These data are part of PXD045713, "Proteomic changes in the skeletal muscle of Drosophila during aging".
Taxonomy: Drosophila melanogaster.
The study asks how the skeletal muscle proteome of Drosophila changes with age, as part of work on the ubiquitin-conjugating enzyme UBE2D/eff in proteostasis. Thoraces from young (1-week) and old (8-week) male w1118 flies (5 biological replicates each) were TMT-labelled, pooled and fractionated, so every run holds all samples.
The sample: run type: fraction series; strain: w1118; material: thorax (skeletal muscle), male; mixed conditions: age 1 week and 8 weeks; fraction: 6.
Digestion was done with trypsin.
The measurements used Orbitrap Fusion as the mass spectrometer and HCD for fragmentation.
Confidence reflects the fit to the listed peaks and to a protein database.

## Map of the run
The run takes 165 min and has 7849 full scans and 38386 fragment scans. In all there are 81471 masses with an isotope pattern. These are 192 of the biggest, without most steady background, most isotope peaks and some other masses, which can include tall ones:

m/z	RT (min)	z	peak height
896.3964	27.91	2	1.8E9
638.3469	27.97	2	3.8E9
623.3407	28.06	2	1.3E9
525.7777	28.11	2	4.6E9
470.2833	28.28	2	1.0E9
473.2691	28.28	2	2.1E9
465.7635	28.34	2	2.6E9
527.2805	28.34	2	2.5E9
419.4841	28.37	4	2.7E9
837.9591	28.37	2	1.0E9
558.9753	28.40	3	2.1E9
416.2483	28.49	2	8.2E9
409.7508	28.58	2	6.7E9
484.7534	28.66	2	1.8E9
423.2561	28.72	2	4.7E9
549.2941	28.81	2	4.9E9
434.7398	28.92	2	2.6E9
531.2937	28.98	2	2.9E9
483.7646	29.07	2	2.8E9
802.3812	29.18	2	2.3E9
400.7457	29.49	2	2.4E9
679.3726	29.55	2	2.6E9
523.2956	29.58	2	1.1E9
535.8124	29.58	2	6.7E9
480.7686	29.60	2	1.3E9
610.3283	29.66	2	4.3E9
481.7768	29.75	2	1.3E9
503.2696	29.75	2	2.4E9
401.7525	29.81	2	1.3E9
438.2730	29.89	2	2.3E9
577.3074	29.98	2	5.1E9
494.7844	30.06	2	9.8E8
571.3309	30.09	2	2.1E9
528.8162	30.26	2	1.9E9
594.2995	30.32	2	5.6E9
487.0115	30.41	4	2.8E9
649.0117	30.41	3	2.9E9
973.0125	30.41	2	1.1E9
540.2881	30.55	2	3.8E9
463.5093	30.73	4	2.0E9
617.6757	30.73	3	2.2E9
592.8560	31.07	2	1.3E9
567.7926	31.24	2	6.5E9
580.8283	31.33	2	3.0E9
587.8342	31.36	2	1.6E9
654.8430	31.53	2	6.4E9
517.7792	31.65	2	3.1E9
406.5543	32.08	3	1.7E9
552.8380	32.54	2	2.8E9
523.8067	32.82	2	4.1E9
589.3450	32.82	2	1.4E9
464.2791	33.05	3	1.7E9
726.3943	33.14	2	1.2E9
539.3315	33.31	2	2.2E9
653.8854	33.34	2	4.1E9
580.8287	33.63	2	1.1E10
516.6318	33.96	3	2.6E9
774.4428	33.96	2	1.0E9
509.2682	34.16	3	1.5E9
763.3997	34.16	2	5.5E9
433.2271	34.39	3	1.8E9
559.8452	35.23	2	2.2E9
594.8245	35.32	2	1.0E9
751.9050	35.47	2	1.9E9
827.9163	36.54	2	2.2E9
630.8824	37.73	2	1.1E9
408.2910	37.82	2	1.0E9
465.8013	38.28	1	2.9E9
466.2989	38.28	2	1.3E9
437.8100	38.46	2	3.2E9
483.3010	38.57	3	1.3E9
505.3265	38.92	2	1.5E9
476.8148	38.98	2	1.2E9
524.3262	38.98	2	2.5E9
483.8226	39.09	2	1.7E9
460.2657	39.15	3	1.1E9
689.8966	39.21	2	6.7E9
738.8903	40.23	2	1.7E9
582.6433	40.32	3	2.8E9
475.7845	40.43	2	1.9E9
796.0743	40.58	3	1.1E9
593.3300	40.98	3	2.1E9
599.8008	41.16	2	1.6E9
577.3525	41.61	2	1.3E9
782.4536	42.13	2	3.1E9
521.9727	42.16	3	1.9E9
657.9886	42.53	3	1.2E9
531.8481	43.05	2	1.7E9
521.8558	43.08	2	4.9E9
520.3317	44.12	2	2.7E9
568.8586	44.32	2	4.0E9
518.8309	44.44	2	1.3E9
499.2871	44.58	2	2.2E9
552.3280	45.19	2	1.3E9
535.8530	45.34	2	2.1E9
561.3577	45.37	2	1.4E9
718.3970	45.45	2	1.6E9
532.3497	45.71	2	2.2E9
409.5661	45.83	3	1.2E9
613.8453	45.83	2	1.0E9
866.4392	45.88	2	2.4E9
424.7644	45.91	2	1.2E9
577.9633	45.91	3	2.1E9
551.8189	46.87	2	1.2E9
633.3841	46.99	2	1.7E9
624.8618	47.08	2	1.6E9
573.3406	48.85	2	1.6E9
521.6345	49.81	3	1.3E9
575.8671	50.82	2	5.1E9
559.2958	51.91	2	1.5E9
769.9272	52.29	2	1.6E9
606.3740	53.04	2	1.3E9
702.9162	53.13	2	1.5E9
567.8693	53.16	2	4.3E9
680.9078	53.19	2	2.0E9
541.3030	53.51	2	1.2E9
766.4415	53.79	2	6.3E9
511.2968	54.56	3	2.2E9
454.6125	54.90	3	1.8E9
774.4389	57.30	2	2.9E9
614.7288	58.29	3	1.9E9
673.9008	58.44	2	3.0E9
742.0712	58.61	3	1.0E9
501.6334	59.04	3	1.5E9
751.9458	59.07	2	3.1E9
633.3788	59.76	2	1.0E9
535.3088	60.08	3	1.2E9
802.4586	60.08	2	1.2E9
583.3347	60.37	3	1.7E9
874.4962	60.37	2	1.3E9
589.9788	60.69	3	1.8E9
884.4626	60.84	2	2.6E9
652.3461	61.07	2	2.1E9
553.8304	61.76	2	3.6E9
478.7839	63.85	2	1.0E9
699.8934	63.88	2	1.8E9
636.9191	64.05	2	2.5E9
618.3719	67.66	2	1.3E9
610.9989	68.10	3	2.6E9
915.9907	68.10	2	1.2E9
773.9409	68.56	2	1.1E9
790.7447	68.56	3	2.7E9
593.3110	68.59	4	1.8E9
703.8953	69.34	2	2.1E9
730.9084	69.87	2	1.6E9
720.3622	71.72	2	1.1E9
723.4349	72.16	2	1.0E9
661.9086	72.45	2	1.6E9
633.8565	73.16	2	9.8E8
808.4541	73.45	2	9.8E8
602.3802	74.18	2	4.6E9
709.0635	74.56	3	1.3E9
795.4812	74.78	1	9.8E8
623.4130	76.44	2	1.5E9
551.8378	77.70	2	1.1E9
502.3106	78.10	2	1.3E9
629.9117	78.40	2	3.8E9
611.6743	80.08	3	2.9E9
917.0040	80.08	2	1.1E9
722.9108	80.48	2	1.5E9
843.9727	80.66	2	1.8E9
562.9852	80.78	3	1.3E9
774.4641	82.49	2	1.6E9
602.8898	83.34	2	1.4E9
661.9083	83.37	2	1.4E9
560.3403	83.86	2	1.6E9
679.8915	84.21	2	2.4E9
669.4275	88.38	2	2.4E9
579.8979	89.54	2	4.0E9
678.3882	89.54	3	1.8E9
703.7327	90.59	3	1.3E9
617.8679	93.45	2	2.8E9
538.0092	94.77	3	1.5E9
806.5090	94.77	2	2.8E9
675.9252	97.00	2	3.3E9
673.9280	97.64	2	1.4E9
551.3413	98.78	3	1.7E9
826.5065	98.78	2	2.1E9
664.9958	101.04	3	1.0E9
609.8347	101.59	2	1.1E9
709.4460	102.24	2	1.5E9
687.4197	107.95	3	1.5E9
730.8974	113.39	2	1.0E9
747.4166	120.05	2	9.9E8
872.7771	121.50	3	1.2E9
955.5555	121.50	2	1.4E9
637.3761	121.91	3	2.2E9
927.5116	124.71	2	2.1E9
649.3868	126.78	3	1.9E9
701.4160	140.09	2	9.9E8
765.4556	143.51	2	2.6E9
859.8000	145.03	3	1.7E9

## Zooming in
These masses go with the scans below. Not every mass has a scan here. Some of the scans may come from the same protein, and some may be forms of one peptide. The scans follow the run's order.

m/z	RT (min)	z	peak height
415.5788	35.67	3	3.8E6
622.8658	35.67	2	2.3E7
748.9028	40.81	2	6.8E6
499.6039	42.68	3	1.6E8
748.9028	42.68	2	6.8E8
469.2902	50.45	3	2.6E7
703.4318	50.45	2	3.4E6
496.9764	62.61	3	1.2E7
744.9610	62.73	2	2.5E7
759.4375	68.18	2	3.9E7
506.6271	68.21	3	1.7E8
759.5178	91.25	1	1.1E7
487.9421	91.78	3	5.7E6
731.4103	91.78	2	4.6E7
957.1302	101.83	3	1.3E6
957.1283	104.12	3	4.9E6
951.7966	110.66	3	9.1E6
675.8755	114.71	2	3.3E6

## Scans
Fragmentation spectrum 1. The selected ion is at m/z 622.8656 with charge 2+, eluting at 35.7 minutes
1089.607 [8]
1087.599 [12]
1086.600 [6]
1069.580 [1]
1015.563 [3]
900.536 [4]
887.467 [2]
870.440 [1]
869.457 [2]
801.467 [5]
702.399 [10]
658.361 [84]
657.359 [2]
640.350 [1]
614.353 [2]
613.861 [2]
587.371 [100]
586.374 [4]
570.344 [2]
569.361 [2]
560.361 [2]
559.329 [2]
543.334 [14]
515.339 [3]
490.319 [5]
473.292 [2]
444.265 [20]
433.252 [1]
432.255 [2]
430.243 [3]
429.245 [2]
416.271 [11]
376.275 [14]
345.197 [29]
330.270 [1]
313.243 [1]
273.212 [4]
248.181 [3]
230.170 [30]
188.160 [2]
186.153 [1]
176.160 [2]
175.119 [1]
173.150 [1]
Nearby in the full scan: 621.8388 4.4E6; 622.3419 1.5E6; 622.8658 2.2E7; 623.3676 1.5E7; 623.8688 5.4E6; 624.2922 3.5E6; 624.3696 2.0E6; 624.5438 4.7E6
Ions assigned:
- y(1) +K(tmt), 376.275
- y(2) +N, 490.319
- y(3) +P, 587.371
- y(4) +D, 702.399
- y(5) +V, 801.467
- y(6) +V, 900.536
- b(1) +(tmt)-D, 345.197
- b(2) +V, 444.265
- b(3) +V, 543.334
- b(4) +D, 658.361
- b(6) +PN, 869.457
- y(2)-17, 473.292
- y(3)-18, 569.361
- y(3)-17, 570.344
- b(4)-18, 640.350
- a(2), 416.271
- a(3), 515.339
- prec-18^2, 613.861
- prec-17^2, 614.353
- intact tag, 230.170
Potential peptides:
  (tmt)-DVVDPNK(tmt) (0.99)
From: RE21427p (CG32195-RA, C7LAD5)

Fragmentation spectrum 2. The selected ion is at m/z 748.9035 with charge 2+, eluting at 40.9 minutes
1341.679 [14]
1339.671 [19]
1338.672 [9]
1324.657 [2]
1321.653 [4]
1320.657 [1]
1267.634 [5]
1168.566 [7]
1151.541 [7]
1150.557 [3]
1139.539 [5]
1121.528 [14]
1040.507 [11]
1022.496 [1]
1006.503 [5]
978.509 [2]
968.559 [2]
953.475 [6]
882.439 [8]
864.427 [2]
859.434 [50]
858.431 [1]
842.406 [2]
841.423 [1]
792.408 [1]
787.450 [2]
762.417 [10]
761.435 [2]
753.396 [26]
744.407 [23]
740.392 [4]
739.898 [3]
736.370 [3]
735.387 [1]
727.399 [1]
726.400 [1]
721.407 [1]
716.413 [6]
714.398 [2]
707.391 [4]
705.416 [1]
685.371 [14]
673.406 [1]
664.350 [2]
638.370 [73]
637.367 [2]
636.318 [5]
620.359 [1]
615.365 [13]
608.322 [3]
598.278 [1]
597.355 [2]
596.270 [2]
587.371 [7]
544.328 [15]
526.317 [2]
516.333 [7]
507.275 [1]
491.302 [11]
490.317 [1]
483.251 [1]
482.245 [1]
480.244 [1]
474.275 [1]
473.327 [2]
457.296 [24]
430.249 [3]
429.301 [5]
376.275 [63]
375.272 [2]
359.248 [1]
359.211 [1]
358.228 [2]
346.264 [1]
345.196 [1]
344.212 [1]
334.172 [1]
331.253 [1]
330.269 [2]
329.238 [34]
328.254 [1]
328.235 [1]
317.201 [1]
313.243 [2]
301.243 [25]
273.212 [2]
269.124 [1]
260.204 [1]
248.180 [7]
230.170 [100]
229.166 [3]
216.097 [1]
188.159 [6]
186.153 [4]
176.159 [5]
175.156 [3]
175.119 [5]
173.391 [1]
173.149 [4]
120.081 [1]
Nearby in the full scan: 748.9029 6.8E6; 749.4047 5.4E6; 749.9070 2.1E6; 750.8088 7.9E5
Ions assigned:
- y(1) +K(tmt), 376.275
- y(2) +D, 491.302
- y(3) +F, 638.370
- y(4) +D, 753.396
- y(5) +E, 882.439
- y(6) +A, 953.475
- y(7) +S, 1040.507
- y(8) +Q, 1168.566
- b(1) +(tmt)-V, 329.238
- b(2) +Q, 457.296
- b(3) +S, 544.328
- b(4) +A, 615.365
- b(5) +E, 744.407
- b(6) +D, 859.434
- b(7) +F, 1006.503
- b(8) +D, 1121.528
- y(1)-17, 359.248
- y(2)-17, 474.275
- y(3)-18, 620.359
- y(4)-18, 735.387
- y(4)-17, 736.370
- y(5)-18, 864.427
- y(7)-18, 1022.496
- y(8)-18, 1150.557
- y(8)-17, 1151.541
- b(3)-18, 526.317
- b(4)-18, 597.355
- b(5)-18, 726.400
- b(6)-18, 841.423
- b(6)-17, 842.406
- a(1), 301.243
- a(2), 429.301
- a(3), 516.333
- a(4), 587.371
- a(5), 716.413
- a(7), 978.509
- prec-18^2, 739.898
- prec-17^2, 740.392
- internal-QS, 216.097
- F immonium, 120.081
- intact tag, 230.170
Potential peptides:
  (tmt)-VQSAEDFDK(tmt) (0.99)
From: GEO01508p1 (Dmel\CG8993, Q9W022)

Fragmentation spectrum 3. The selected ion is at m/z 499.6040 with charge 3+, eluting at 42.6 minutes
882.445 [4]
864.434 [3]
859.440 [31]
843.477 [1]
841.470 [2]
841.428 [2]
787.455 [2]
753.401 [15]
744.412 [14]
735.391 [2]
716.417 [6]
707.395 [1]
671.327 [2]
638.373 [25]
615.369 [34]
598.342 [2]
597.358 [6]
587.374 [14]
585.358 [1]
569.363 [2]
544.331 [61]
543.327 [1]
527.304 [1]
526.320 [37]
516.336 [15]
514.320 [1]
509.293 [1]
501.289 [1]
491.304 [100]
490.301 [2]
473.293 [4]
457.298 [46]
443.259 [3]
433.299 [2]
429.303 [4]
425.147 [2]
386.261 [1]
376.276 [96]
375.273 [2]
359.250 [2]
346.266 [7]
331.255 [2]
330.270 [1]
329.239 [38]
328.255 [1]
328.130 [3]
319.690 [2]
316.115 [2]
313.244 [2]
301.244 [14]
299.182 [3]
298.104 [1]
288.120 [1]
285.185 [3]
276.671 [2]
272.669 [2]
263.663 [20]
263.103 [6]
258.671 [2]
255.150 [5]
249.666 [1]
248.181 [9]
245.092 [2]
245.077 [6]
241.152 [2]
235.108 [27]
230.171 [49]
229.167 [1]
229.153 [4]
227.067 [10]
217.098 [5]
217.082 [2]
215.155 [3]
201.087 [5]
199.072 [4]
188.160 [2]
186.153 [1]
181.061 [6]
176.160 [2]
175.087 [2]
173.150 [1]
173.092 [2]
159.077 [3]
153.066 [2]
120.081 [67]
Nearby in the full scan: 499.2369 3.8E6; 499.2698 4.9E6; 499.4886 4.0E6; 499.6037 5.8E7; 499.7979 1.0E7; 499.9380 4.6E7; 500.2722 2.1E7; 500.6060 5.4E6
Same neutral mass as scan 2, in a different charge state, but 2 min later. Shared peaks include scan 2's b(4), b(5), b(6), y(1), y(2), y(3), y(4) and y(5).
Ions assigned:
- y(1) +K(tmt), 376.276
- y(2) +D, 491.304
- y(3) +F, 638.373
- y(3)^2, 319.690
- y(4) +D, 753.401
- y(5) +E, 882.445
- b(1) +(tmt)-V, 329.239
- b(2) +Q, 457.298
- b(3) +S, 544.331
- b(4) +A, 615.369
- b(5) +E, 744.412
- b(6) +D, 859.440
- y(1)-17, 359.250
- y(2)-18, 473.293
- y(4)-18, 735.391
- y(5)-18, 864.434
- b(3)-18, 526.320
- b(3)-17, 527.304
- b(4)-18, 597.358
- b(4)-17, 598.342
- b(6)-18, 841.428
- a(1), 301.244
- a(2), 429.303
- a(3), 516.336
- a(4), 587.374
- a(5), 716.417
- internal-SA, 159.077
- internal-AE-28, 173.092
- internal-AE, 201.087
- internal-ED-28, 217.082
- internal-ED-18, 227.067
- internal-DF-28, 235.108
- internal-ED, 245.077
- internal-DF, 263.103
- internal-SAE, 288.120
- internal-AED-18, 298.104
- internal-AED, 316.115
- F immonium, 120.081
- intact tag, 230.171
Potential peptides:
  (tmt)-VQSAEDFDK(tmt) (0.99)
From: GEO01508p1 (Dmel\CG8993, Q9W022)

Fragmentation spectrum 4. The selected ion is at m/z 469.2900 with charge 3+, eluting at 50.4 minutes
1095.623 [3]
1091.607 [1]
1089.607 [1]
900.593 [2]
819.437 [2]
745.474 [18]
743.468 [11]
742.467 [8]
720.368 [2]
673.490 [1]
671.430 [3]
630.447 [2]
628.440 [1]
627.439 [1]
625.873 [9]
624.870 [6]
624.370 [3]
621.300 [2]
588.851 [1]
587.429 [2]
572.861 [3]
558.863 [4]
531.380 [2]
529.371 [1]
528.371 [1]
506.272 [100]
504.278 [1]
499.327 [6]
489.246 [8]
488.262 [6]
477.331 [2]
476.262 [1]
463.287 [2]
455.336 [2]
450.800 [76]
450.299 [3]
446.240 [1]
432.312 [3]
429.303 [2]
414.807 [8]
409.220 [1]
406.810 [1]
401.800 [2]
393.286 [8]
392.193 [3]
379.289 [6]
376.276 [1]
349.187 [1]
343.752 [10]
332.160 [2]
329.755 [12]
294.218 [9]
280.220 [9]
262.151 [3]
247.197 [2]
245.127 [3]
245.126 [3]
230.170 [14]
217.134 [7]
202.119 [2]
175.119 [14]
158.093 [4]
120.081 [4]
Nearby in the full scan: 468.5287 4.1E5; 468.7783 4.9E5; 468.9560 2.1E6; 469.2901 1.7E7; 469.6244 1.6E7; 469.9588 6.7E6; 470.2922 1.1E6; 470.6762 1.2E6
Ions assigned:
- y(1) +R, 175.119
- y(2) +S, 262.151
- y(3) +F, 409.220
- y(4) +P, 506.272
- y(5) +D, 621.300
- y(6) +V, 720.368
- y(7) +V, 819.437
- b(1) +(tmt)-K(tmt), 587.429
- b(1)^2, 294.218
- b(2)^2 +V, 343.752
- b(3)^2 +V, 393.286
- b(4) +D, 900.593
- b(4)^2, 450.800
- b(5)^2 +P, 499.327
- b(6)^2 +F, 572.861
- y(1)-17, 158.093
- y(2)-17, 245.126
- y(3)-17, 392.193
- y(4)-18, 488.262
- y(4)-17, 489.246
- prec-18^3, 463.287
- internal-PF-28, 217.134
- internal-PF, 245.127
- internal-PFS, 332.160
- F immonium, 120.081
- intact tag, 230.170
Potential peptides:
  (tmt)-K(tmt)VVDPFSR (0.99)
From: Small ribosomal subunit protein eS1 (RpS3A, P55830)

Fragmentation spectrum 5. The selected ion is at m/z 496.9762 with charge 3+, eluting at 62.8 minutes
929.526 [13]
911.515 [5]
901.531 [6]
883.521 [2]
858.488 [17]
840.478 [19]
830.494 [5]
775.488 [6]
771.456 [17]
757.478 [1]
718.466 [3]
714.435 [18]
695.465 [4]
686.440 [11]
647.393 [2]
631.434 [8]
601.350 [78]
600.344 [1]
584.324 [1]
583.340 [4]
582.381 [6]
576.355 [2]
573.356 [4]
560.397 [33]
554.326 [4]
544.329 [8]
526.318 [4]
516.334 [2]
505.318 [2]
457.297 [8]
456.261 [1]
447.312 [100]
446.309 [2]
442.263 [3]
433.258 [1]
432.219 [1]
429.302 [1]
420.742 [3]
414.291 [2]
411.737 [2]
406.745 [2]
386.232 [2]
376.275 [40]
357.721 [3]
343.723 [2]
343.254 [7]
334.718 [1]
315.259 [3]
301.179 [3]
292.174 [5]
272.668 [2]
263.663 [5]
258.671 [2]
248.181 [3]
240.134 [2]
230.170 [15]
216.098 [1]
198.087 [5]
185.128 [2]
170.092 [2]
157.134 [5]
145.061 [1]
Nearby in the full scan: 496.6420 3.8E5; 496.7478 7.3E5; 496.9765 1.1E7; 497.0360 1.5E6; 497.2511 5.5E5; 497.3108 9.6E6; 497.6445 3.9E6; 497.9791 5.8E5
Ions assigned:
- y(1) +K(tmt), 376.275
- y(2) +A, 447.312
- y(3) +I, 560.397
- y(4) +A, 631.434
- y(5) +S, 718.466
- y(6) +G, 775.488
- b(1) +(tmt)-L, 343.254
- b(2) +N, 457.297
- b(3) +S, 544.329
- b(4) +G, 601.350
- b(5) +I, 714.435
- b(6) +G, 771.456
- b(7) +S, 858.488
- b(8) +A, 929.526
- y(6)-18, 757.478
- b(3)-18, 526.318
- b(4)-18, 583.340
- b(4)-17, 584.324
- b(7)-18, 840.478
- b(8)-18, 911.515
- a(1), 315.259
- a(2), 429.302
- a(3), 516.334
- a(4), 573.356
- a(5), 686.440
- a(7), 830.494
- a(8), 901.531
- internal-SG, 145.061
- internal-AI-28, 157.134
- internal-AI, 185.128
- internal-GSA-18, 198.087
- internal-GSA, 216.098
- intact tag, 230.170
Potential peptides:
  (tmt)-LNSGIGSAIAK(tmt) (0.99)
From: Uncoordinated 115a, isoform B (Unc-115a, E1JIH3)

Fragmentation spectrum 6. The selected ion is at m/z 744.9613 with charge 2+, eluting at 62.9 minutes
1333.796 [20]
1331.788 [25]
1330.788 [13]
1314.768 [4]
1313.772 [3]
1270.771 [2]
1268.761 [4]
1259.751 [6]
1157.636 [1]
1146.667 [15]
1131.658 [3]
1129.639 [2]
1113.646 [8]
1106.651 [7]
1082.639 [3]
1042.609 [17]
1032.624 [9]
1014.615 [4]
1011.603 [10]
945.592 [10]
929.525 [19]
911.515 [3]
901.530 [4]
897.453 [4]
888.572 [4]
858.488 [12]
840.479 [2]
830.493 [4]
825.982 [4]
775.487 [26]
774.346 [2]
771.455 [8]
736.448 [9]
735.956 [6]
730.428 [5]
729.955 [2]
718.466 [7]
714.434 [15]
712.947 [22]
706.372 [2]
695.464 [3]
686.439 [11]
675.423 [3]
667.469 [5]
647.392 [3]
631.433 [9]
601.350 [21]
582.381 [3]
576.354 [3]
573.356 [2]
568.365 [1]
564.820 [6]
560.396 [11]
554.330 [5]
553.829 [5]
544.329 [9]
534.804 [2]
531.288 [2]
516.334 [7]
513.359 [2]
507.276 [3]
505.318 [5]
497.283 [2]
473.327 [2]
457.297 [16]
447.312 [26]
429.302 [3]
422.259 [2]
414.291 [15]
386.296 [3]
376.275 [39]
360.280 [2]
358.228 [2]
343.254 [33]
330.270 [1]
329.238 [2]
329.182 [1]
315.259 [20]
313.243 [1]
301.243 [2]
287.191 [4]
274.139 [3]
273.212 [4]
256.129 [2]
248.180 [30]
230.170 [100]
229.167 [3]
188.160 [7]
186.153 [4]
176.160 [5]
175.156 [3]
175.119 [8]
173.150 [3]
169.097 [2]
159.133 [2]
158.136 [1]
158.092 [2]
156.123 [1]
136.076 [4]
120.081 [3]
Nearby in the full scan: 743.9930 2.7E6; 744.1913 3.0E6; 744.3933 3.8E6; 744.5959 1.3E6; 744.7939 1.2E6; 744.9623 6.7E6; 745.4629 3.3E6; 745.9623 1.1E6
Same neutral mass as scan 5, at another charge and at about the same time. The peaks in common include scan 5's b(7), b(8), y(1), y(2), y(3), y(4), y(5) and y(6).
Ions assigned:
- y(1) +K(tmt), 376.275
- y(2) +A, 447.312
- y(3) +I, 560.396
- y(4) +A, 631.433
- y(5) +S, 718.466
- y(6) +G, 775.487
- y(7) +I, 888.572
- y(8) +G, 945.592
- y(9) +S, 1032.624
- y(10) +N, 1146.667
- b(1) +(tmt)-L, 343.254
- b(2) +N, 457.297
- b(3) +S, 544.329
- b(4) +G, 601.350
- b(5) +I, 714.434
- b(6) +G, 771.455
- b(7) +S, 858.488
- b(8) +A, 929.525
- b(9) +I, 1042.609
- b(10) +A, 1113.646
- y(9)-18, 1014.615
- y(10)-17, 1129.639
- b(7)-18, 840.479
- b(8)-18, 911.515
- a(1), 315.259
- a(2), 429.302
- a(3), 516.334
- a(4), 573.356
- a(5), 686.439
- a(7), 830.493
- a(8), 901.530
- prec-18^2, 735.956
- prec-17^2, 736.448
- internal-IGSA, 329.182
- intact tag, 230.170
Potential peptides:
  (tmt)-LNSGIGSAIAK(tmt) (0.99)
From: Uncoordinated 115a, isoform B (Unc-115a, E1JIH3)

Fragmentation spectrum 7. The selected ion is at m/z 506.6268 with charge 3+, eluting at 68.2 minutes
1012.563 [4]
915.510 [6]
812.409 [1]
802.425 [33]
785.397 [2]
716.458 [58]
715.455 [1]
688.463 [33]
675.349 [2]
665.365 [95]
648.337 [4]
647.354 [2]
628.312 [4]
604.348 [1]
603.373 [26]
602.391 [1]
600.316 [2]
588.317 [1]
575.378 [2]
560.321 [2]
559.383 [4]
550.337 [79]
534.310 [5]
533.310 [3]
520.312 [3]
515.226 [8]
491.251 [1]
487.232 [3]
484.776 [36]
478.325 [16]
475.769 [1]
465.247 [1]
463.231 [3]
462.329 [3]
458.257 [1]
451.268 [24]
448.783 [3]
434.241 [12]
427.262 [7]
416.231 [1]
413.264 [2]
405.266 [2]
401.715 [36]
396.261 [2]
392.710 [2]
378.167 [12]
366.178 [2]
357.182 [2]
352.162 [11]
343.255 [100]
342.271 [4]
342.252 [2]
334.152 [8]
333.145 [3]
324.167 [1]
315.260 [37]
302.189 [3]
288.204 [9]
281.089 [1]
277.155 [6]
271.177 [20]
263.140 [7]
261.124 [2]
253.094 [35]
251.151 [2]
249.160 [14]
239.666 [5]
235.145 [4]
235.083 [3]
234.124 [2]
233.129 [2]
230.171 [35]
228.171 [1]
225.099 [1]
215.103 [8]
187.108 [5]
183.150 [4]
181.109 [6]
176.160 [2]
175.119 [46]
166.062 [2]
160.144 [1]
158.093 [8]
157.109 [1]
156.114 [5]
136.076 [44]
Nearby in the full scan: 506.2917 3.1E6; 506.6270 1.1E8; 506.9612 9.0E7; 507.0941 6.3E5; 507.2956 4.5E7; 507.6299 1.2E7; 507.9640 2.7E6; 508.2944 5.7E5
Ions assigned:
- y(1) +R, 175.119
- y(2) +I, 288.204
- y(3) +Y, 451.268
- y(4) +V, 550.337
- y(5) +D, 665.365
- y(6) +H, 802.425
- y(6)^2, 401.715
- y(7) +L, 915.510
- y(7)^2, 458.257
- y(8) +P, 1012.563
- y(9)^2 +Y, 588.317
- b(1) +(tmt)-I, 343.255
- b(3) +YP, 603.373
- b(4) +L, 716.458
- b(5)^2 +H, 427.262
- b(6)^2 +D, 484.776
- b(7)^2 +V, 534.310
- y(1)-18, 157.109
- y(1)-17, 158.093
- y(2)-17, 271.177
- y(3)-17, 434.241
- y(4)-17, 533.310
- y(5)-18, 647.354
- y(5)-17, 648.337
- y(6)-17, 785.397
- y(6)-18^2, 392.710
- b(6)-18^2, 475.769
- a(1), 315.260
- a(2), 478.325
- a(3), 575.378
- a(4), 688.463
- internal-DV-28, 187.108
- internal-DV, 215.103
- internal-HD-28, 225.099
- internal-YP-28, 233.129
- internal-VY-28, 235.145
- internal-YI-28, 249.160
- internal-LH, 251.151
- internal-HD, 253.094
- internal-YP, 261.124
- internal-VY, 263.140
- internal-YI, 277.155
- internal-HDV, 352.162
- internal-LHD, 366.178
- internal-DVY, 378.167
- internal-PLHD, 463.231
- internal-LHDV, 465.247
- internal-DVYI, 491.251
- internal-HDVY, 515.226
- Y immonium, 136.076
- intact tag, 230.171
Potential peptides:
  (tmt)-IYPLHDVYIR (0.99)
From: Small ribosomal subunit protein eS1 (RpS3A, P55830)

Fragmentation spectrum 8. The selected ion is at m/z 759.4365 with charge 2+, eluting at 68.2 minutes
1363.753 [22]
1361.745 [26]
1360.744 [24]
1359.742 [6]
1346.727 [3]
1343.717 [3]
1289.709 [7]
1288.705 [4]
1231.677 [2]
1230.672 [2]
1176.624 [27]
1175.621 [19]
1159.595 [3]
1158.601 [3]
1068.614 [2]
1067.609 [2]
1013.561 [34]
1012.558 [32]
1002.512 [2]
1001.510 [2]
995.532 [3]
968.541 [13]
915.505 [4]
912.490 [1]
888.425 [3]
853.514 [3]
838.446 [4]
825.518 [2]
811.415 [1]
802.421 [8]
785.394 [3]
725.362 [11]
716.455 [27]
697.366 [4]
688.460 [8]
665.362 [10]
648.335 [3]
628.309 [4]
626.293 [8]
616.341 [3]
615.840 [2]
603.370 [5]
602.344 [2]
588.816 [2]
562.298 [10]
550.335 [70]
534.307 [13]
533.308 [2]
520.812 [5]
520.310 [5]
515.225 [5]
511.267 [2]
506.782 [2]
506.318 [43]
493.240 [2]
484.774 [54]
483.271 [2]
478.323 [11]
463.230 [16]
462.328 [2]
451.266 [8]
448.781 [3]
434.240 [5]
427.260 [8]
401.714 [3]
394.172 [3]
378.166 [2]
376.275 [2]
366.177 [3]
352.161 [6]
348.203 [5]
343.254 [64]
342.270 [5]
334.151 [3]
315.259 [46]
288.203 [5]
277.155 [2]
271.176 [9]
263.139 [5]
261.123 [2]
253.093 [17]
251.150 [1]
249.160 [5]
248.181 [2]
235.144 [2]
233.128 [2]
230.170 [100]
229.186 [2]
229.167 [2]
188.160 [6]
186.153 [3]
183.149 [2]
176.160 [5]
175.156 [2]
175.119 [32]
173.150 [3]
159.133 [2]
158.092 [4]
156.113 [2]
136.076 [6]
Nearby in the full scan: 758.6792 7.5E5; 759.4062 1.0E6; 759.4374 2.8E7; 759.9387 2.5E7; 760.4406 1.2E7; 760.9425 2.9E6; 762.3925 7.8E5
The same neutral mass as scan 7, in a different charge state and at about the same time. Recurring here: scan 7's y(2), y(3), y(4), y(5), y(6), y(6)^2, y(7) and y(8).
Ions assigned:
- y(1) +R, 175.119
- y(2) +I, 288.203
- y(3) +Y, 451.266
- y(4) +V, 550.335
- y(5) +D, 665.362
- y(6) +H, 802.421
- y(6)^2, 401.714
- y(7) +L, 915.505
- y(8) +P, 1012.558
- y(8)^2, 506.782
- y(9) +Y, 1175.621
- b(1) +(tmt)-I, 343.254
- b(2) +Y, 506.318
- b(3) +P, 603.370
- b(4) +L, 716.455
- b(5) +H, 853.514
- b(5)^2, 427.260
- b(6) +D, 968.541
- b(6)^2, 484.774
- b(7) +V, 1067.609
- b(7)^2, 534.307
- b(8) +Y, 1230.672
- b(8)^2, 615.840
- y(1)-17, 158.092
- y(2)-17, 271.176
- y(3)-17, 434.240
- y(4)-17, 533.308
- y(5)-17, 648.335
- y(6)-17, 785.394
- y(8)-17, 995.532
- y(9)-17, 1158.601
- a(1), 315.259
- a(2), 478.323
- a(4), 688.460
- a(5), 825.518
- internal-YP-28, 233.128
- internal-VY-28, 235.144
- internal-YI-28, 249.160
- internal-LH, 251.150
- internal-HD, 253.093
- internal-YP, 261.123
- internal-VY, 263.139
- internal-YI, 277.155
- internal-PLH, 348.203
- internal-HDV, 352.161
- internal-LHD, 366.177
- internal-DVY, 378.166
- internal-PLHD, 463.230
- internal-YPLH, 511.267
- internal-HDVY, 515.225
- internal-PLHDV, 562.298
- internal-PLHDVY, 725.362
- Y immonium, 136.076
- intact tag, 230.170
- y(8) M+1, 1013.561
- b(7) M+1, 1068.614
- y(9)-17 M+1, 1159.595
- y(9) M+1, 1176.624
- b(8) M+1, 1231.677
Potential peptides:
  (tmt)-IYPLHDVYIR (0.99)
From: Small ribosomal subunit protein eS1 (RpS3A, P55830)

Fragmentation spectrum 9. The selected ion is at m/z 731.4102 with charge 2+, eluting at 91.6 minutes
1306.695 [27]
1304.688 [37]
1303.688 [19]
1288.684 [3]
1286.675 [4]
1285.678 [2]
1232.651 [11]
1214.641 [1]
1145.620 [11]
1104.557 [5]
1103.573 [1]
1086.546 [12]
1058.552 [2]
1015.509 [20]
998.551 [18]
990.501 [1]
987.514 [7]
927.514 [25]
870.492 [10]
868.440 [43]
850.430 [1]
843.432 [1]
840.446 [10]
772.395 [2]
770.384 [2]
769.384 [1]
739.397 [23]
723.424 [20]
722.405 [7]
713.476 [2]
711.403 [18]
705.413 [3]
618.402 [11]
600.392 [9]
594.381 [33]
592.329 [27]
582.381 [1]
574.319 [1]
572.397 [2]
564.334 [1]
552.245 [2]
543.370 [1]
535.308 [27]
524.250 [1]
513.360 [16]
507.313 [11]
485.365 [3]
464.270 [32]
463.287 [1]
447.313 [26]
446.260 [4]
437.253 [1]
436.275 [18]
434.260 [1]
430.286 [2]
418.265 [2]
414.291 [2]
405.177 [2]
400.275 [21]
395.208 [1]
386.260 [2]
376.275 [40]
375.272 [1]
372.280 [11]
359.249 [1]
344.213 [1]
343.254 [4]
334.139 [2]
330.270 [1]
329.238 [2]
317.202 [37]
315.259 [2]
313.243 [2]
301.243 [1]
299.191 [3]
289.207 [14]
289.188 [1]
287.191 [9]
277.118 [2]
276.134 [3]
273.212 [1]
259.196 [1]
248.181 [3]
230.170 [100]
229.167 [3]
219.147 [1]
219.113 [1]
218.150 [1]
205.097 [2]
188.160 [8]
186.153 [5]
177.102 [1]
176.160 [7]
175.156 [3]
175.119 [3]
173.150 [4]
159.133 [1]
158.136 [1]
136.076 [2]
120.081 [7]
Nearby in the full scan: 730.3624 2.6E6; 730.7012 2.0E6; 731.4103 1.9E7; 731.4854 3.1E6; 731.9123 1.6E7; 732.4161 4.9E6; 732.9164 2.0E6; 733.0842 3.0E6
Ions assigned:
- y(1) +K(tmt), 376.275
- y(2) +A, 447.313
- y(3) +F, 594.381
- y(4) +E, 723.424
- y(5) +F, 870.492
- y(6) +G, 927.514
- y(7) +A, 998.551
- y(8) +F, 1145.620
- b(1) +(tmt)-S, 317.202
- b(2) +F, 464.270
- b(3) +A, 535.308
- b(4) +G, 592.329
- b(5) +F, 739.397
- b(6) +E, 868.440
- b(7) +F, 1015.509
- b(8) +A, 1086.546
- y(1)-17, 359.249
- y(2)-17, 430.286
- y(4)-18, 705.413
- b(2)-18, 446.260
- b(4)-18, 574.319
- b(6)-18, 850.430
- a(1), 289.207
- a(2), 436.275
- a(3), 507.313
- a(4), 564.334
- a(5), 711.403
- a(6), 840.446
- a(7), 987.514
- a(8), 1058.552
- prec-18^2, 722.405
- internal-GF-28, 177.102
- internal-GF, 205.097
- internal-FA, 219.113
- internal-FAG, 276.134
- internal-FE, 277.118
- internal-GFE, 334.139
- internal-AGFE, 405.177
- F immonium, 120.081
- intact tag, 230.170
Potential peptides:
  (tmt)-SFAGFEFAK(tmt) (0.99)
From: Protein DEK (Dek, Q8T0D3)

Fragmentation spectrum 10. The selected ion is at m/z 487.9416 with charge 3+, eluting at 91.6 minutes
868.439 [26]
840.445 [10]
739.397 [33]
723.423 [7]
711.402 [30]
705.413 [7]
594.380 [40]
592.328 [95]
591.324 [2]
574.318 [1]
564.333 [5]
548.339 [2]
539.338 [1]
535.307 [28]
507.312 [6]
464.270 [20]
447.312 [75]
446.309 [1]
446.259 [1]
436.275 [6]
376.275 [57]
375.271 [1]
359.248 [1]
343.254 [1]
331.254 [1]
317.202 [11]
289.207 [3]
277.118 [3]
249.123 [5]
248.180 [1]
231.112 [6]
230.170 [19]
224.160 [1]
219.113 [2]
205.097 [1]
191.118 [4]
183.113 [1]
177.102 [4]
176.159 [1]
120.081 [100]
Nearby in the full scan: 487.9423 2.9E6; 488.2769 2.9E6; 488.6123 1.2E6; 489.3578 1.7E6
Same neutral mass as scan 9, at another charge and at about the same time. Shared peaks include scan 9's b(3), b(4), b(5), b(6), y(1), y(2), y(3) and y(4).
Ions assigned:
- y(1) +K(tmt), 376.275
- y(2) +A, 447.312
- y(2)^2, 224.160
- y(3) +F, 594.380
- y(4) +E, 723.423
- b(1) +(tmt)-S, 317.202
- b(2) +F, 464.270
- b(3) +A, 535.307
- b(4) +G, 592.328
- b(5) +F, 739.397
- b(6) +E, 868.439
- y(1)-17, 359.248
- y(4)-18, 705.413
- b(2)-18, 446.259
- b(4)-18, 574.318
- a(1), 289.207
- a(2), 436.275
- a(3), 507.312
- a(4), 564.333
- a(5), 711.402
- a(6), 840.445
- internal-GF-28, 177.102
- internal-FA-28, 191.118
- internal-GF, 205.097
- internal-FA, 219.113
- internal-FE-28, 249.123
- internal-FE, 277.118
- F immonium, 120.081
- intact tag, 230.170
Potential peptides:
  (tmt)-SFAGFEFAK(tmt) (0.99)
From: Protein DEK (Dek, Q8T0D3)

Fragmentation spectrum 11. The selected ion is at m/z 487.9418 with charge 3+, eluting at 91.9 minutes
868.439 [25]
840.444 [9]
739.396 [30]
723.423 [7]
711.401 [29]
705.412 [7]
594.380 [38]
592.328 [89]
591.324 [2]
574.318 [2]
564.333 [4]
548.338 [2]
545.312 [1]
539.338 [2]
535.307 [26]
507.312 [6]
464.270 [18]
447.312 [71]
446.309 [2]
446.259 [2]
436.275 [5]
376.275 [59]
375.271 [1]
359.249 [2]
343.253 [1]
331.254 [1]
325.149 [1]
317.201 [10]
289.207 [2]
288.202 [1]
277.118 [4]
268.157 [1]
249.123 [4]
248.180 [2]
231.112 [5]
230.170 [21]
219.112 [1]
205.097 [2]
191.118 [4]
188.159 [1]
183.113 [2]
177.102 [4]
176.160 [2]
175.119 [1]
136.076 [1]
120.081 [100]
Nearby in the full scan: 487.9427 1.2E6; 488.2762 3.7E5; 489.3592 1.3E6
Same precursor as scan 10 and at about the same time. The peaks in common include scan 10's b(3), b(4), b(5), b(6), y(1), y(2), y(3) and y(4).
Ions assigned:
- y(1) +K(tmt), 376.275
- y(2) +A, 447.312
- y(3) +F, 594.380
- y(4) +E, 723.423
- b(1) +(tmt)-S, 317.201
- b(2) +F, 464.270
- b(3) +A, 535.307
- b(4) +G, 592.328
- b(5) +F, 739.396
- b(6) +E, 868.439
- y(1)-17, 359.249
- y(4)-18, 705.412
- b(2)-18, 446.259
- b(4)-18, 574.318
- a(1), 289.207
- a(2), 436.275
- a(3), 507.312
- a(4), 564.333
- a(5), 711.401
- a(6), 840.444
- internal-GF-28, 177.102
- internal-FA-28, 191.118
- internal-GF, 205.097
- internal-FA, 219.112
- internal-FE-28, 249.123
- internal-FE, 277.118
- F immonium, 120.081
- intact tag, 230.170
Potential peptides:
  (tmt)-SFAGFEFAK(tmt) (0.99)
From: Protein DEK (Dek, Q8T0D3)

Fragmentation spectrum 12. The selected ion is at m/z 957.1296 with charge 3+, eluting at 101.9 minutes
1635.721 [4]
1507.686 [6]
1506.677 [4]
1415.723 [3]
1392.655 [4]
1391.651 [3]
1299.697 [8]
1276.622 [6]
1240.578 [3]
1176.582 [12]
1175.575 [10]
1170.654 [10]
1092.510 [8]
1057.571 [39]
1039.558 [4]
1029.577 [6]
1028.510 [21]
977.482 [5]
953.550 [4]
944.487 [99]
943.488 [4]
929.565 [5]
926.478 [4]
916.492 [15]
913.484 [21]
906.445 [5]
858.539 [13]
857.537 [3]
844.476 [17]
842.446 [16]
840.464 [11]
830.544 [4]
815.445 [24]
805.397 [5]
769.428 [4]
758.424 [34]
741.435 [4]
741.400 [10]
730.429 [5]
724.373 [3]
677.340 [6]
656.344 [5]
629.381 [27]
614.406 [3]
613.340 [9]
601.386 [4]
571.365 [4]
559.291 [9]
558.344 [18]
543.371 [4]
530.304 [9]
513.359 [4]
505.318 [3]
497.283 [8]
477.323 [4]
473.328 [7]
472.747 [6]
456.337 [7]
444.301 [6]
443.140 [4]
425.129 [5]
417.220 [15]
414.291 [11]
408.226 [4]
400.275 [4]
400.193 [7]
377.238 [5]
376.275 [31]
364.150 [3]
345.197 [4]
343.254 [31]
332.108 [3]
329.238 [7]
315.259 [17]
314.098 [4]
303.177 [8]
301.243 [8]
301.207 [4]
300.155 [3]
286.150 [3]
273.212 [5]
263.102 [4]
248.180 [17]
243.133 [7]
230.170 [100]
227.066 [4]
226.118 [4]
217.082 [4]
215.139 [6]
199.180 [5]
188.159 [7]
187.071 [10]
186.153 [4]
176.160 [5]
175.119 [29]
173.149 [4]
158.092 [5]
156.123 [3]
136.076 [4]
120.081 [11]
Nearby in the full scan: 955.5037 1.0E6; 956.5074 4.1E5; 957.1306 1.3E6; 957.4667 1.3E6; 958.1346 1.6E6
Ions assigned:
- y(1) +R, 175.119
- y(2) +Q, 303.177
- y(3) +N, 417.220
- y(4) +L, 530.304
- y(5) +M(ox), 677.340
- y(6) +Q, 805.397
- y(7) +T, 906.445
- y(8) +A, 977.482
- y(9) +D, 1092.510
- b(1) +(tmt)-L, 343.254
- b(2) +T, 444.301
- b(3) +N, 558.344
- b(4) +A, 629.381
- b(5) +E, 758.424
- b(6) +G, 815.445
- b(7) +E, 944.487
- b(8) +L, 1057.571
- b(9) +L, 1170.654
- b(10) +E, 1299.697
- y(1)-17, 158.092
- y(2)-17, 286.150
- y(3)-17, 400.193
- y(5)-64, 613.340
- y(7)-64, 842.446
- y(8)-64, 913.484
- y(9)-64, 1028.510
- y(10)-64, 1175.575
- y(11)-64, 1276.622
- y(12)-64, 1391.651
- y(13)-64, 1506.677
- y(14)-64, 1635.721
- b(5)-17, 741.400
- b(7)-18, 926.478
- b(8)-18, 1039.558
- a(1), 315.259
- a(4), 601.386
- a(5), 730.429
- a(7), 916.492
- a(8), 1029.577
- internal-EG, 187.071
- internal-EL-28, 215.139
- internal-DT, 217.082
- internal-EL, 243.133
- internal-FD, 263.102
- internal-GEL, 300.155
- internal-DDT-18, 314.098
- internal-DDT, 332.108
- internal-DTF, 364.150
- F immonium, 120.081
- intact tag, 230.170
- y(10)-64 M+1, 1176.582
- y(12)-64 M+1, 1392.655
- y(13)-64 M+1, 1507.686
Potential peptides:
  (tmt)-LTNAEGELLEDDTFDATQM(ox)LNQR (0.99)
From: Sodium chloride cotransporter 69, isoform E (Ncc69, M9PI37)

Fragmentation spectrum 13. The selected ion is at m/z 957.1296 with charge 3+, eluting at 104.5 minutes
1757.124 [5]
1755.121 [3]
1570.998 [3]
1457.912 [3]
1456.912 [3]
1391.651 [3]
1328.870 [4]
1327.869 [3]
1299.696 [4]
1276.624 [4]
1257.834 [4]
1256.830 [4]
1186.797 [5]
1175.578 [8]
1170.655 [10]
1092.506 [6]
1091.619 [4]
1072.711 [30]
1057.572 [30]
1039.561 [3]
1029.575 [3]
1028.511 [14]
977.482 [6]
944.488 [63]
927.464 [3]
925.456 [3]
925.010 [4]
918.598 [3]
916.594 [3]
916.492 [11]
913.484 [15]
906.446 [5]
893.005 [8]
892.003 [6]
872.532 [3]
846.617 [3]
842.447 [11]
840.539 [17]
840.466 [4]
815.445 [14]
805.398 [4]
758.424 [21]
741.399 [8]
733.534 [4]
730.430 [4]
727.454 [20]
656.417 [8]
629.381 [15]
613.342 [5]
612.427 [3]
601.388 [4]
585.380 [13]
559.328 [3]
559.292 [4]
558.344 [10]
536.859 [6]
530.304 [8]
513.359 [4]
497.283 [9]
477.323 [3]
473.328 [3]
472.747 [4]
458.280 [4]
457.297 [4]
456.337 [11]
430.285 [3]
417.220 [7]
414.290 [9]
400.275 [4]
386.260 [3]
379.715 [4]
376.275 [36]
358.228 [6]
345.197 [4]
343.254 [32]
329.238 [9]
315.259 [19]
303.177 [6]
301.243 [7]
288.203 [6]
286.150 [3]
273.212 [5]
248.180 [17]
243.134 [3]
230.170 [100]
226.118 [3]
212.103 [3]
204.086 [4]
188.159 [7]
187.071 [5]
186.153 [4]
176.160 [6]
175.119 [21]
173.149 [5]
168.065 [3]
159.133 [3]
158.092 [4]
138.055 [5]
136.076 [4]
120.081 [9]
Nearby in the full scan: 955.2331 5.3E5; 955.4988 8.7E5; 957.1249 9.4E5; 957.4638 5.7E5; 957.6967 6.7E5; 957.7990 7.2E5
Same precursor as scan 12, but 3 min later. Recurring here: scan 12's y(1), y(2), y(3), y(4), y(6), y(7), y(8) and y(9).
Ions assigned:
- y(1) +R, 175.119
- y(2) +Q, 303.177
- y(3) +N, 417.220
- y(4) +L, 530.304
- y(6) +QM(ox), 805.398
- y(7) +T, 906.446
- y(8) +A, 977.482
- y(9) +D, 1092.506
- b(1) +(tmt)-L, 343.254
- b(3) +TN, 558.344
- b(4) +A, 629.381
- b(5) +E, 758.424
- b(6) +G, 815.445
- b(7) +E, 944.488
- b(8) +L, 1057.572
- b(9) +L, 1170.655
- b(10) +E, 1299.696
- y(1)-17, 158.092
- y(2)-17, 286.150
- y(5)-64, 613.342
- y(7)-64, 842.447
- y(8)-64, 913.484
- y(9)-64, 1028.511
- y(10)-64, 1175.578
- y(11)-64, 1276.624
- y(12)-64, 1391.651
- b(5)-17, 741.399
- b(7)-17, 927.464
- b(8)-18, 1039.561
- a(1), 315.259
- a(4), 601.388
- a(5), 730.430
- a(7), 916.492
- a(8), 1029.575
- F immonium, 120.081
- intact tag, 230.170
Potential peptides:
  (tmt)-LTNAEGELLEDDTFDATQM(ox)LNQR (0.99)
From: Sodium chloride cotransporter 69, isoform E (Ncc69, M9PI37)
Probable second peptide in the scan: (tmt)-LLEAAIPELK(tmt)K(tmt) [z=2] - y(1) 376.275, b(2) 456.337, b(3) 585.380, b(4) 656.417, b(5) 727.454, y(2) 733.534, b(6) 840.539, y(3) 846.617, y(5) 1072.711, y(7) 1256.830, y(8) 1327.869, y(9) 1456.912

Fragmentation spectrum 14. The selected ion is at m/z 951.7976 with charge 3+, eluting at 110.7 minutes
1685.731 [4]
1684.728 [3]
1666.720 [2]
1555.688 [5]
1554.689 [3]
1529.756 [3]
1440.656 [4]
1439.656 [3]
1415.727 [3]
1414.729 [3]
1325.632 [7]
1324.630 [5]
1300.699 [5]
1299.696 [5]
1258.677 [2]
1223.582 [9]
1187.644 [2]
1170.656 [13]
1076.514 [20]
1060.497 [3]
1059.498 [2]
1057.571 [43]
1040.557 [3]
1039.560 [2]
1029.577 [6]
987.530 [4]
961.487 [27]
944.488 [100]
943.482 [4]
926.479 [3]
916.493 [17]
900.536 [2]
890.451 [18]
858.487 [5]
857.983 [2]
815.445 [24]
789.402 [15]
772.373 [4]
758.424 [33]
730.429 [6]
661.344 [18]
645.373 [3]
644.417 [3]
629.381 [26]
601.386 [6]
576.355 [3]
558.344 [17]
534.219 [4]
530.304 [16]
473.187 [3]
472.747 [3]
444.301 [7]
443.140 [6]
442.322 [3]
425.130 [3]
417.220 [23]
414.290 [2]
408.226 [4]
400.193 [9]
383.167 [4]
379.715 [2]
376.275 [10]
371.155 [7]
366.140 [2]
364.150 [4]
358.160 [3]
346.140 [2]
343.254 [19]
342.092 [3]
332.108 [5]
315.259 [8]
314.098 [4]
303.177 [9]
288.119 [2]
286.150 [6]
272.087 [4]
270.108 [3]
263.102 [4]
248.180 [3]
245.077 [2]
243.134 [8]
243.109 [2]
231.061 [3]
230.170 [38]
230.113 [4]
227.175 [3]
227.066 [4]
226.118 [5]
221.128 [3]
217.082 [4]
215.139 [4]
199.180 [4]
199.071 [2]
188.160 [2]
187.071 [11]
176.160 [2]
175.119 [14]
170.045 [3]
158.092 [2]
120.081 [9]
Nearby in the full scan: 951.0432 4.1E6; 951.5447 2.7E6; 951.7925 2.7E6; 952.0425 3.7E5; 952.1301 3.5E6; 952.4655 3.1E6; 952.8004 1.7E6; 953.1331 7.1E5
Compared with scan 12, the neutral mass is about 16.00 Da lighter. Recurring here: that scan's b(7), b(8), b(9), b(10), y(1), y(2), y(3) and y(4). Moved by the same mass: scan 12's y(5) to 661.344, y(6) to 789.402, y(7) to 890.451, y(8) to 961.487, y(9) to 1076.514.
Ions assigned:
- y(1) +R, 175.119
- y(2) +Q, 303.177
- y(3) +N, 417.220
- y(4) +L, 530.304
- y(5) +M, 661.344
- y(6) +Q, 789.402
- y(7) +T, 890.451
- y(8) +A, 961.487
- y(9) +D, 1076.514
- y(10) +F, 1223.582
- y(11) +T, 1324.630
- y(12) +D, 1439.656
- y(13) +D, 1554.689
- b(1) +(tmt)-L, 343.254
- b(2) +T, 444.301
- b(3) +N, 558.344
- b(4) +A, 629.381
- b(5) +E, 758.424
- b(6) +G, 815.445
- b(7) +E, 944.488
- b(8) +L, 1057.571
- b(9) +L, 1170.656
- b(10) +E, 1299.696
- b(11) +D, 1414.729
- b(12) +D, 1529.756
- y(1)-17, 158.092
- y(2)-17, 286.150
- y(3)-17, 400.193
- y(6)-17, 772.373
- y(8)-18, 943.482
- b(7)-18, 926.479
- b(8)-18, 1039.560
- a(1), 315.259
- a(4), 601.386
- a(5), 730.429
- a(7), 916.493
- a(8), 1029.577
- internal-EG, 187.071
- internal-DT-18, 199.071
- internal-LL-28, 199.180
- internal-EL-28, 215.139
- internal-DT, 217.082
- internal-ED-18, 227.066
- internal-LL, 227.175
- internal-TQ, 230.113
- internal-DD, 231.061
- internal-NQ, 243.109
- internal-EL, 243.134
- internal-ED, 245.077
- internal-FD, 263.102
- internal-DAT-18, 270.108
- internal-DAT, 288.119
- internal-DDT-18, 314.098
- internal-DDT, 332.108
- internal-DTF-18, 346.140
- internal-LED, 358.160
- internal-DTF, 364.150
- internal-LEDD, 473.187
- F immonium, 120.081
- intact tag, 230.170
- b(8)-18 M+1, 1040.557
- b(10) M+1, 1300.699
- y(11) M+1, 1325.632
- b(11) M+1, 1415.727
- y(12) M+1, 1440.656
- y(13) M+1, 1555.688
Potential peptides:
  (tmt)-LTNAEGELLEDDTFDATQMLNQR (0.99)
From: Sodium chloride cotransporter 69, isoform E (Ncc69, M9PI37)

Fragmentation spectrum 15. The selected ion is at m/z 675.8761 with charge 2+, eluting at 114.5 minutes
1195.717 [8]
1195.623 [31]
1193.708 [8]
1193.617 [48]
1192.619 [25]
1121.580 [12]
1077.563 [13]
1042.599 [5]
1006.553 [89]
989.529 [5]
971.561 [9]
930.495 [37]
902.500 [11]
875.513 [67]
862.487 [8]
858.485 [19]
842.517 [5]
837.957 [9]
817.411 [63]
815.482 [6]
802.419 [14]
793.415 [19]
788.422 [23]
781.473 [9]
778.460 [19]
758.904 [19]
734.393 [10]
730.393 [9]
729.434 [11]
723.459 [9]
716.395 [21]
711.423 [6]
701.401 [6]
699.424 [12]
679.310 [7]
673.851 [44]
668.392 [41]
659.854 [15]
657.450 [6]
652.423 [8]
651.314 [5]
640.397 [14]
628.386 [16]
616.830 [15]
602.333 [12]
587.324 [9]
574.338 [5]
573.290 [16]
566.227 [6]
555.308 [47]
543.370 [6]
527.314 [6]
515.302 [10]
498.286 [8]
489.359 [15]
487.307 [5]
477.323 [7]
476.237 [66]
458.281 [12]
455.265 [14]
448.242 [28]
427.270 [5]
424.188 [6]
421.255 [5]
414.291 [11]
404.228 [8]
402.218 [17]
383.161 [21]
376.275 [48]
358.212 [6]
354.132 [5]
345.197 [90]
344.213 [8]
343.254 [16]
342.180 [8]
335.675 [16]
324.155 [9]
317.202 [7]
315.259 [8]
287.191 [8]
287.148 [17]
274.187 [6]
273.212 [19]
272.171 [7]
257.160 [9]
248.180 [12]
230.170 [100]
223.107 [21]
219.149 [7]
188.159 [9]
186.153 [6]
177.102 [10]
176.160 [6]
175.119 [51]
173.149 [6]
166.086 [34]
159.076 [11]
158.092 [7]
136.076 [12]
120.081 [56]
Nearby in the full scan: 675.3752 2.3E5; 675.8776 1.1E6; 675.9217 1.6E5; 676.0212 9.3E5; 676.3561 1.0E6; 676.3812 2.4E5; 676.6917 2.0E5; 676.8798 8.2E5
Ions assigned:
- y(1) +R, 175.119
- y(2) +V, 274.187
- y(3) +F, 421.255
- y(6) +PFL, 778.460
- y(7) +P, 875.513
- y(8) +M, 1006.553
- b(1) +(tmt)-D, 345.197
- b(2) +M, 476.237
- b(3) +P, 573.290
- b(5) +PF, 817.411
- b(6) +L, 930.495
- b(7) +F, 1077.563
- y(1)-17, 158.092
- y(2)-17, 257.160
- y(3)-17, 404.228
- y(7)-17, 858.485
- y(8)-17, 989.529
- a(1), 317.202
- a(2), 448.242
- a(6), 902.500
- internal-PPF, 342.180
- internal-PFL, 358.212
- internal-PPFL, 455.265
- internal-PPFLF, 602.333
- internal-PPFLFV, 701.401
- F immonium, 120.081
- intact tag, 230.170
Potential peptides:
  (tmt)-DMPPFLFVR (0.99)
From: Sodium chloride cotransporter 69, isoform E (Ncc69, M9PI37)

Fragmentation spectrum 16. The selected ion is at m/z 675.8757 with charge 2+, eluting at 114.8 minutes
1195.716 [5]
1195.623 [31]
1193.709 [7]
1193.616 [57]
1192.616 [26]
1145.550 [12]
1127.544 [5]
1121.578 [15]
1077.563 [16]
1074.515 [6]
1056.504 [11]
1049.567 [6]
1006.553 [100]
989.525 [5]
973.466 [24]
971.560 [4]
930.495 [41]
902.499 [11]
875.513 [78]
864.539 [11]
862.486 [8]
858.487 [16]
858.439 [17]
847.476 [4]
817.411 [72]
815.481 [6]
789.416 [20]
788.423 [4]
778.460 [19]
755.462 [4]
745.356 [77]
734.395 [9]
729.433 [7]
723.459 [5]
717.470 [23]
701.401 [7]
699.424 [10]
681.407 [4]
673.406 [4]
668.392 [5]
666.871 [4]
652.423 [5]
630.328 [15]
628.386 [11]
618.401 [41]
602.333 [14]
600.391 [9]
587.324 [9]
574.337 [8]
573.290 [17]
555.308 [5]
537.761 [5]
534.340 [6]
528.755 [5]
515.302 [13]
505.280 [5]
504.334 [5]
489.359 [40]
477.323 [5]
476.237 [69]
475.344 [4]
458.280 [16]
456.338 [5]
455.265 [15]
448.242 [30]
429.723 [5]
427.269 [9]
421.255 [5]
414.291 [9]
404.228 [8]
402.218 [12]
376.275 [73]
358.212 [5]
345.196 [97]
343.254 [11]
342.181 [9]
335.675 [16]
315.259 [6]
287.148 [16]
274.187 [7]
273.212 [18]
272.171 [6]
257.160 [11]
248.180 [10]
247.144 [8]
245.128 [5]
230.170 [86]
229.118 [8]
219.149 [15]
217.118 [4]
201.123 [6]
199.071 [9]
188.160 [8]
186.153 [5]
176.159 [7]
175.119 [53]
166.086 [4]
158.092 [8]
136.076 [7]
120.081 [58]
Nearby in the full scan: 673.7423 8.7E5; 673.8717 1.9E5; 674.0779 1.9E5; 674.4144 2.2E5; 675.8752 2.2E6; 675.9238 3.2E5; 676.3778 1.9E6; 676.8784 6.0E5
The same precursor as scan 15 and at about the same time. Recurring here: that scan's b(6), b(7), y(1), y(2), y(3), y(6), y(7) and y(8).
Ions assigned:
- y(1) +R, 175.119
- y(2) +V, 274.187
- y(3) +F, 421.255
- y(4) +L, 534.340
- y(5) +F, 681.407
- y(6) +P, 778.460
- y(7) +P, 875.513
- y(8) +M, 1006.553
- b(1) +(tmt)-D, 345.196
- b(2) +M, 476.237
- b(3) +P, 573.290
- b(5) +PF, 817.411
- b(6) +L, 930.495
- b(7) +F, 1077.563
- y(1)-17, 158.092
- y(2)-17, 257.160
- y(3)-17, 404.228
- y(7)-17, 858.487
- y(8)-17, 989.525
- a(2), 448.242
- a(5), 789.416
- a(6), 902.499
- a(7), 1049.567
- prec-18^2, 666.871
- internal-FV-28, 219.149
- internal-PF, 245.128
- internal-FV, 247.144
- internal-PPF, 342.181
- internal-PFL, 358.212
- internal-PPFL, 455.265
- internal-PFLF, 505.280
- internal-PPFLF, 602.333
- internal-PPFLFV, 701.401
- F immonium, 120.081
- intact tag, 230.170
Potential peptides:
  (tmt)-DMPPFLFVR (0.99)
From: Sodium chloride cotransporter 69, isoform E (Ncc69, M9PI37)

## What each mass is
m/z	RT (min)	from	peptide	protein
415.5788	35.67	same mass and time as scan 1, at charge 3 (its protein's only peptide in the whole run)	(tmt)-DVVDPNK(tmt)	RE21427p (C7LAD5) (rests on one peptide)
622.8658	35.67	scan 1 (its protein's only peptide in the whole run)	(tmt)-DVVDPNK(tmt)	RE21427p (C7LAD5) (rests on one peptide)
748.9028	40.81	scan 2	(tmt)-VQSAEDFDK(tmt)	GEO01508p1 (Q9W022)
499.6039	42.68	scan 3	(tmt)-VQSAEDFDK(tmt)	GEO01508p1 (Q9W022)
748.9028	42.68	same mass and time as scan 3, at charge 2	(tmt)-VQSAEDFDK(tmt)	GEO01508p1 (Q9W022)
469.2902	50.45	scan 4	(tmt)-K(tmt)VVDPFSR	RpS3A
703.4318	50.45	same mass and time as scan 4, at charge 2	(tmt)-K(tmt)VVDPFSR	RpS3A
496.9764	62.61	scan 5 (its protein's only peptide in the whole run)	(tmt)-LNSGIGSAIAK(tmt)	Unc-115a (rests on one peptide)
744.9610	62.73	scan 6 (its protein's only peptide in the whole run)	(tmt)-LNSGIGSAIAK(tmt)	Unc-115a (rests on one peptide)
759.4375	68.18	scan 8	(tmt)-IYPLHDVYIR	RpS3A
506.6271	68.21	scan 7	(tmt)-IYPLHDVYIR	RpS3A
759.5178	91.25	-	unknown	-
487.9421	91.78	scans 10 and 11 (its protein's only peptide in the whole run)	(tmt)-SFAGFEFAK(tmt)	Dek (rests on one peptide)
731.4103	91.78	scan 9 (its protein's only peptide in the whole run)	(tmt)-SFAGFEFAK(tmt)	Dek (rests on one peptide)
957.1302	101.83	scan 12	(tmt)-LTNAEGELLEDDTFDATQM(ox)LNQR	Ncc69
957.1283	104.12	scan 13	(tmt)-LTNAEGELLEDDTFDATQM(ox)LNQR	Ncc69
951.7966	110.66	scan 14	(tmt)-LTNAEGELLEDDTFDATQMLNQR	Ncc69
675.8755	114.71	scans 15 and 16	(tmt)-DMPPFLFVR	Ncc69

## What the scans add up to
- Scans 4, 7 and 8: 2 peptides of Small ribosomal subunit protein eS1 (RpS3A, P55830). These scans cover residues 20-27 and 207-216 of its 268 residues.
- Scans 12, 13, 14, 15 and 16: 2 peptides of Sodium chloride cotransporter 69, isoform E (Ncc69, M9PI37). These scans cover residues 64-86 and 1188-1196 of its 1207 residues.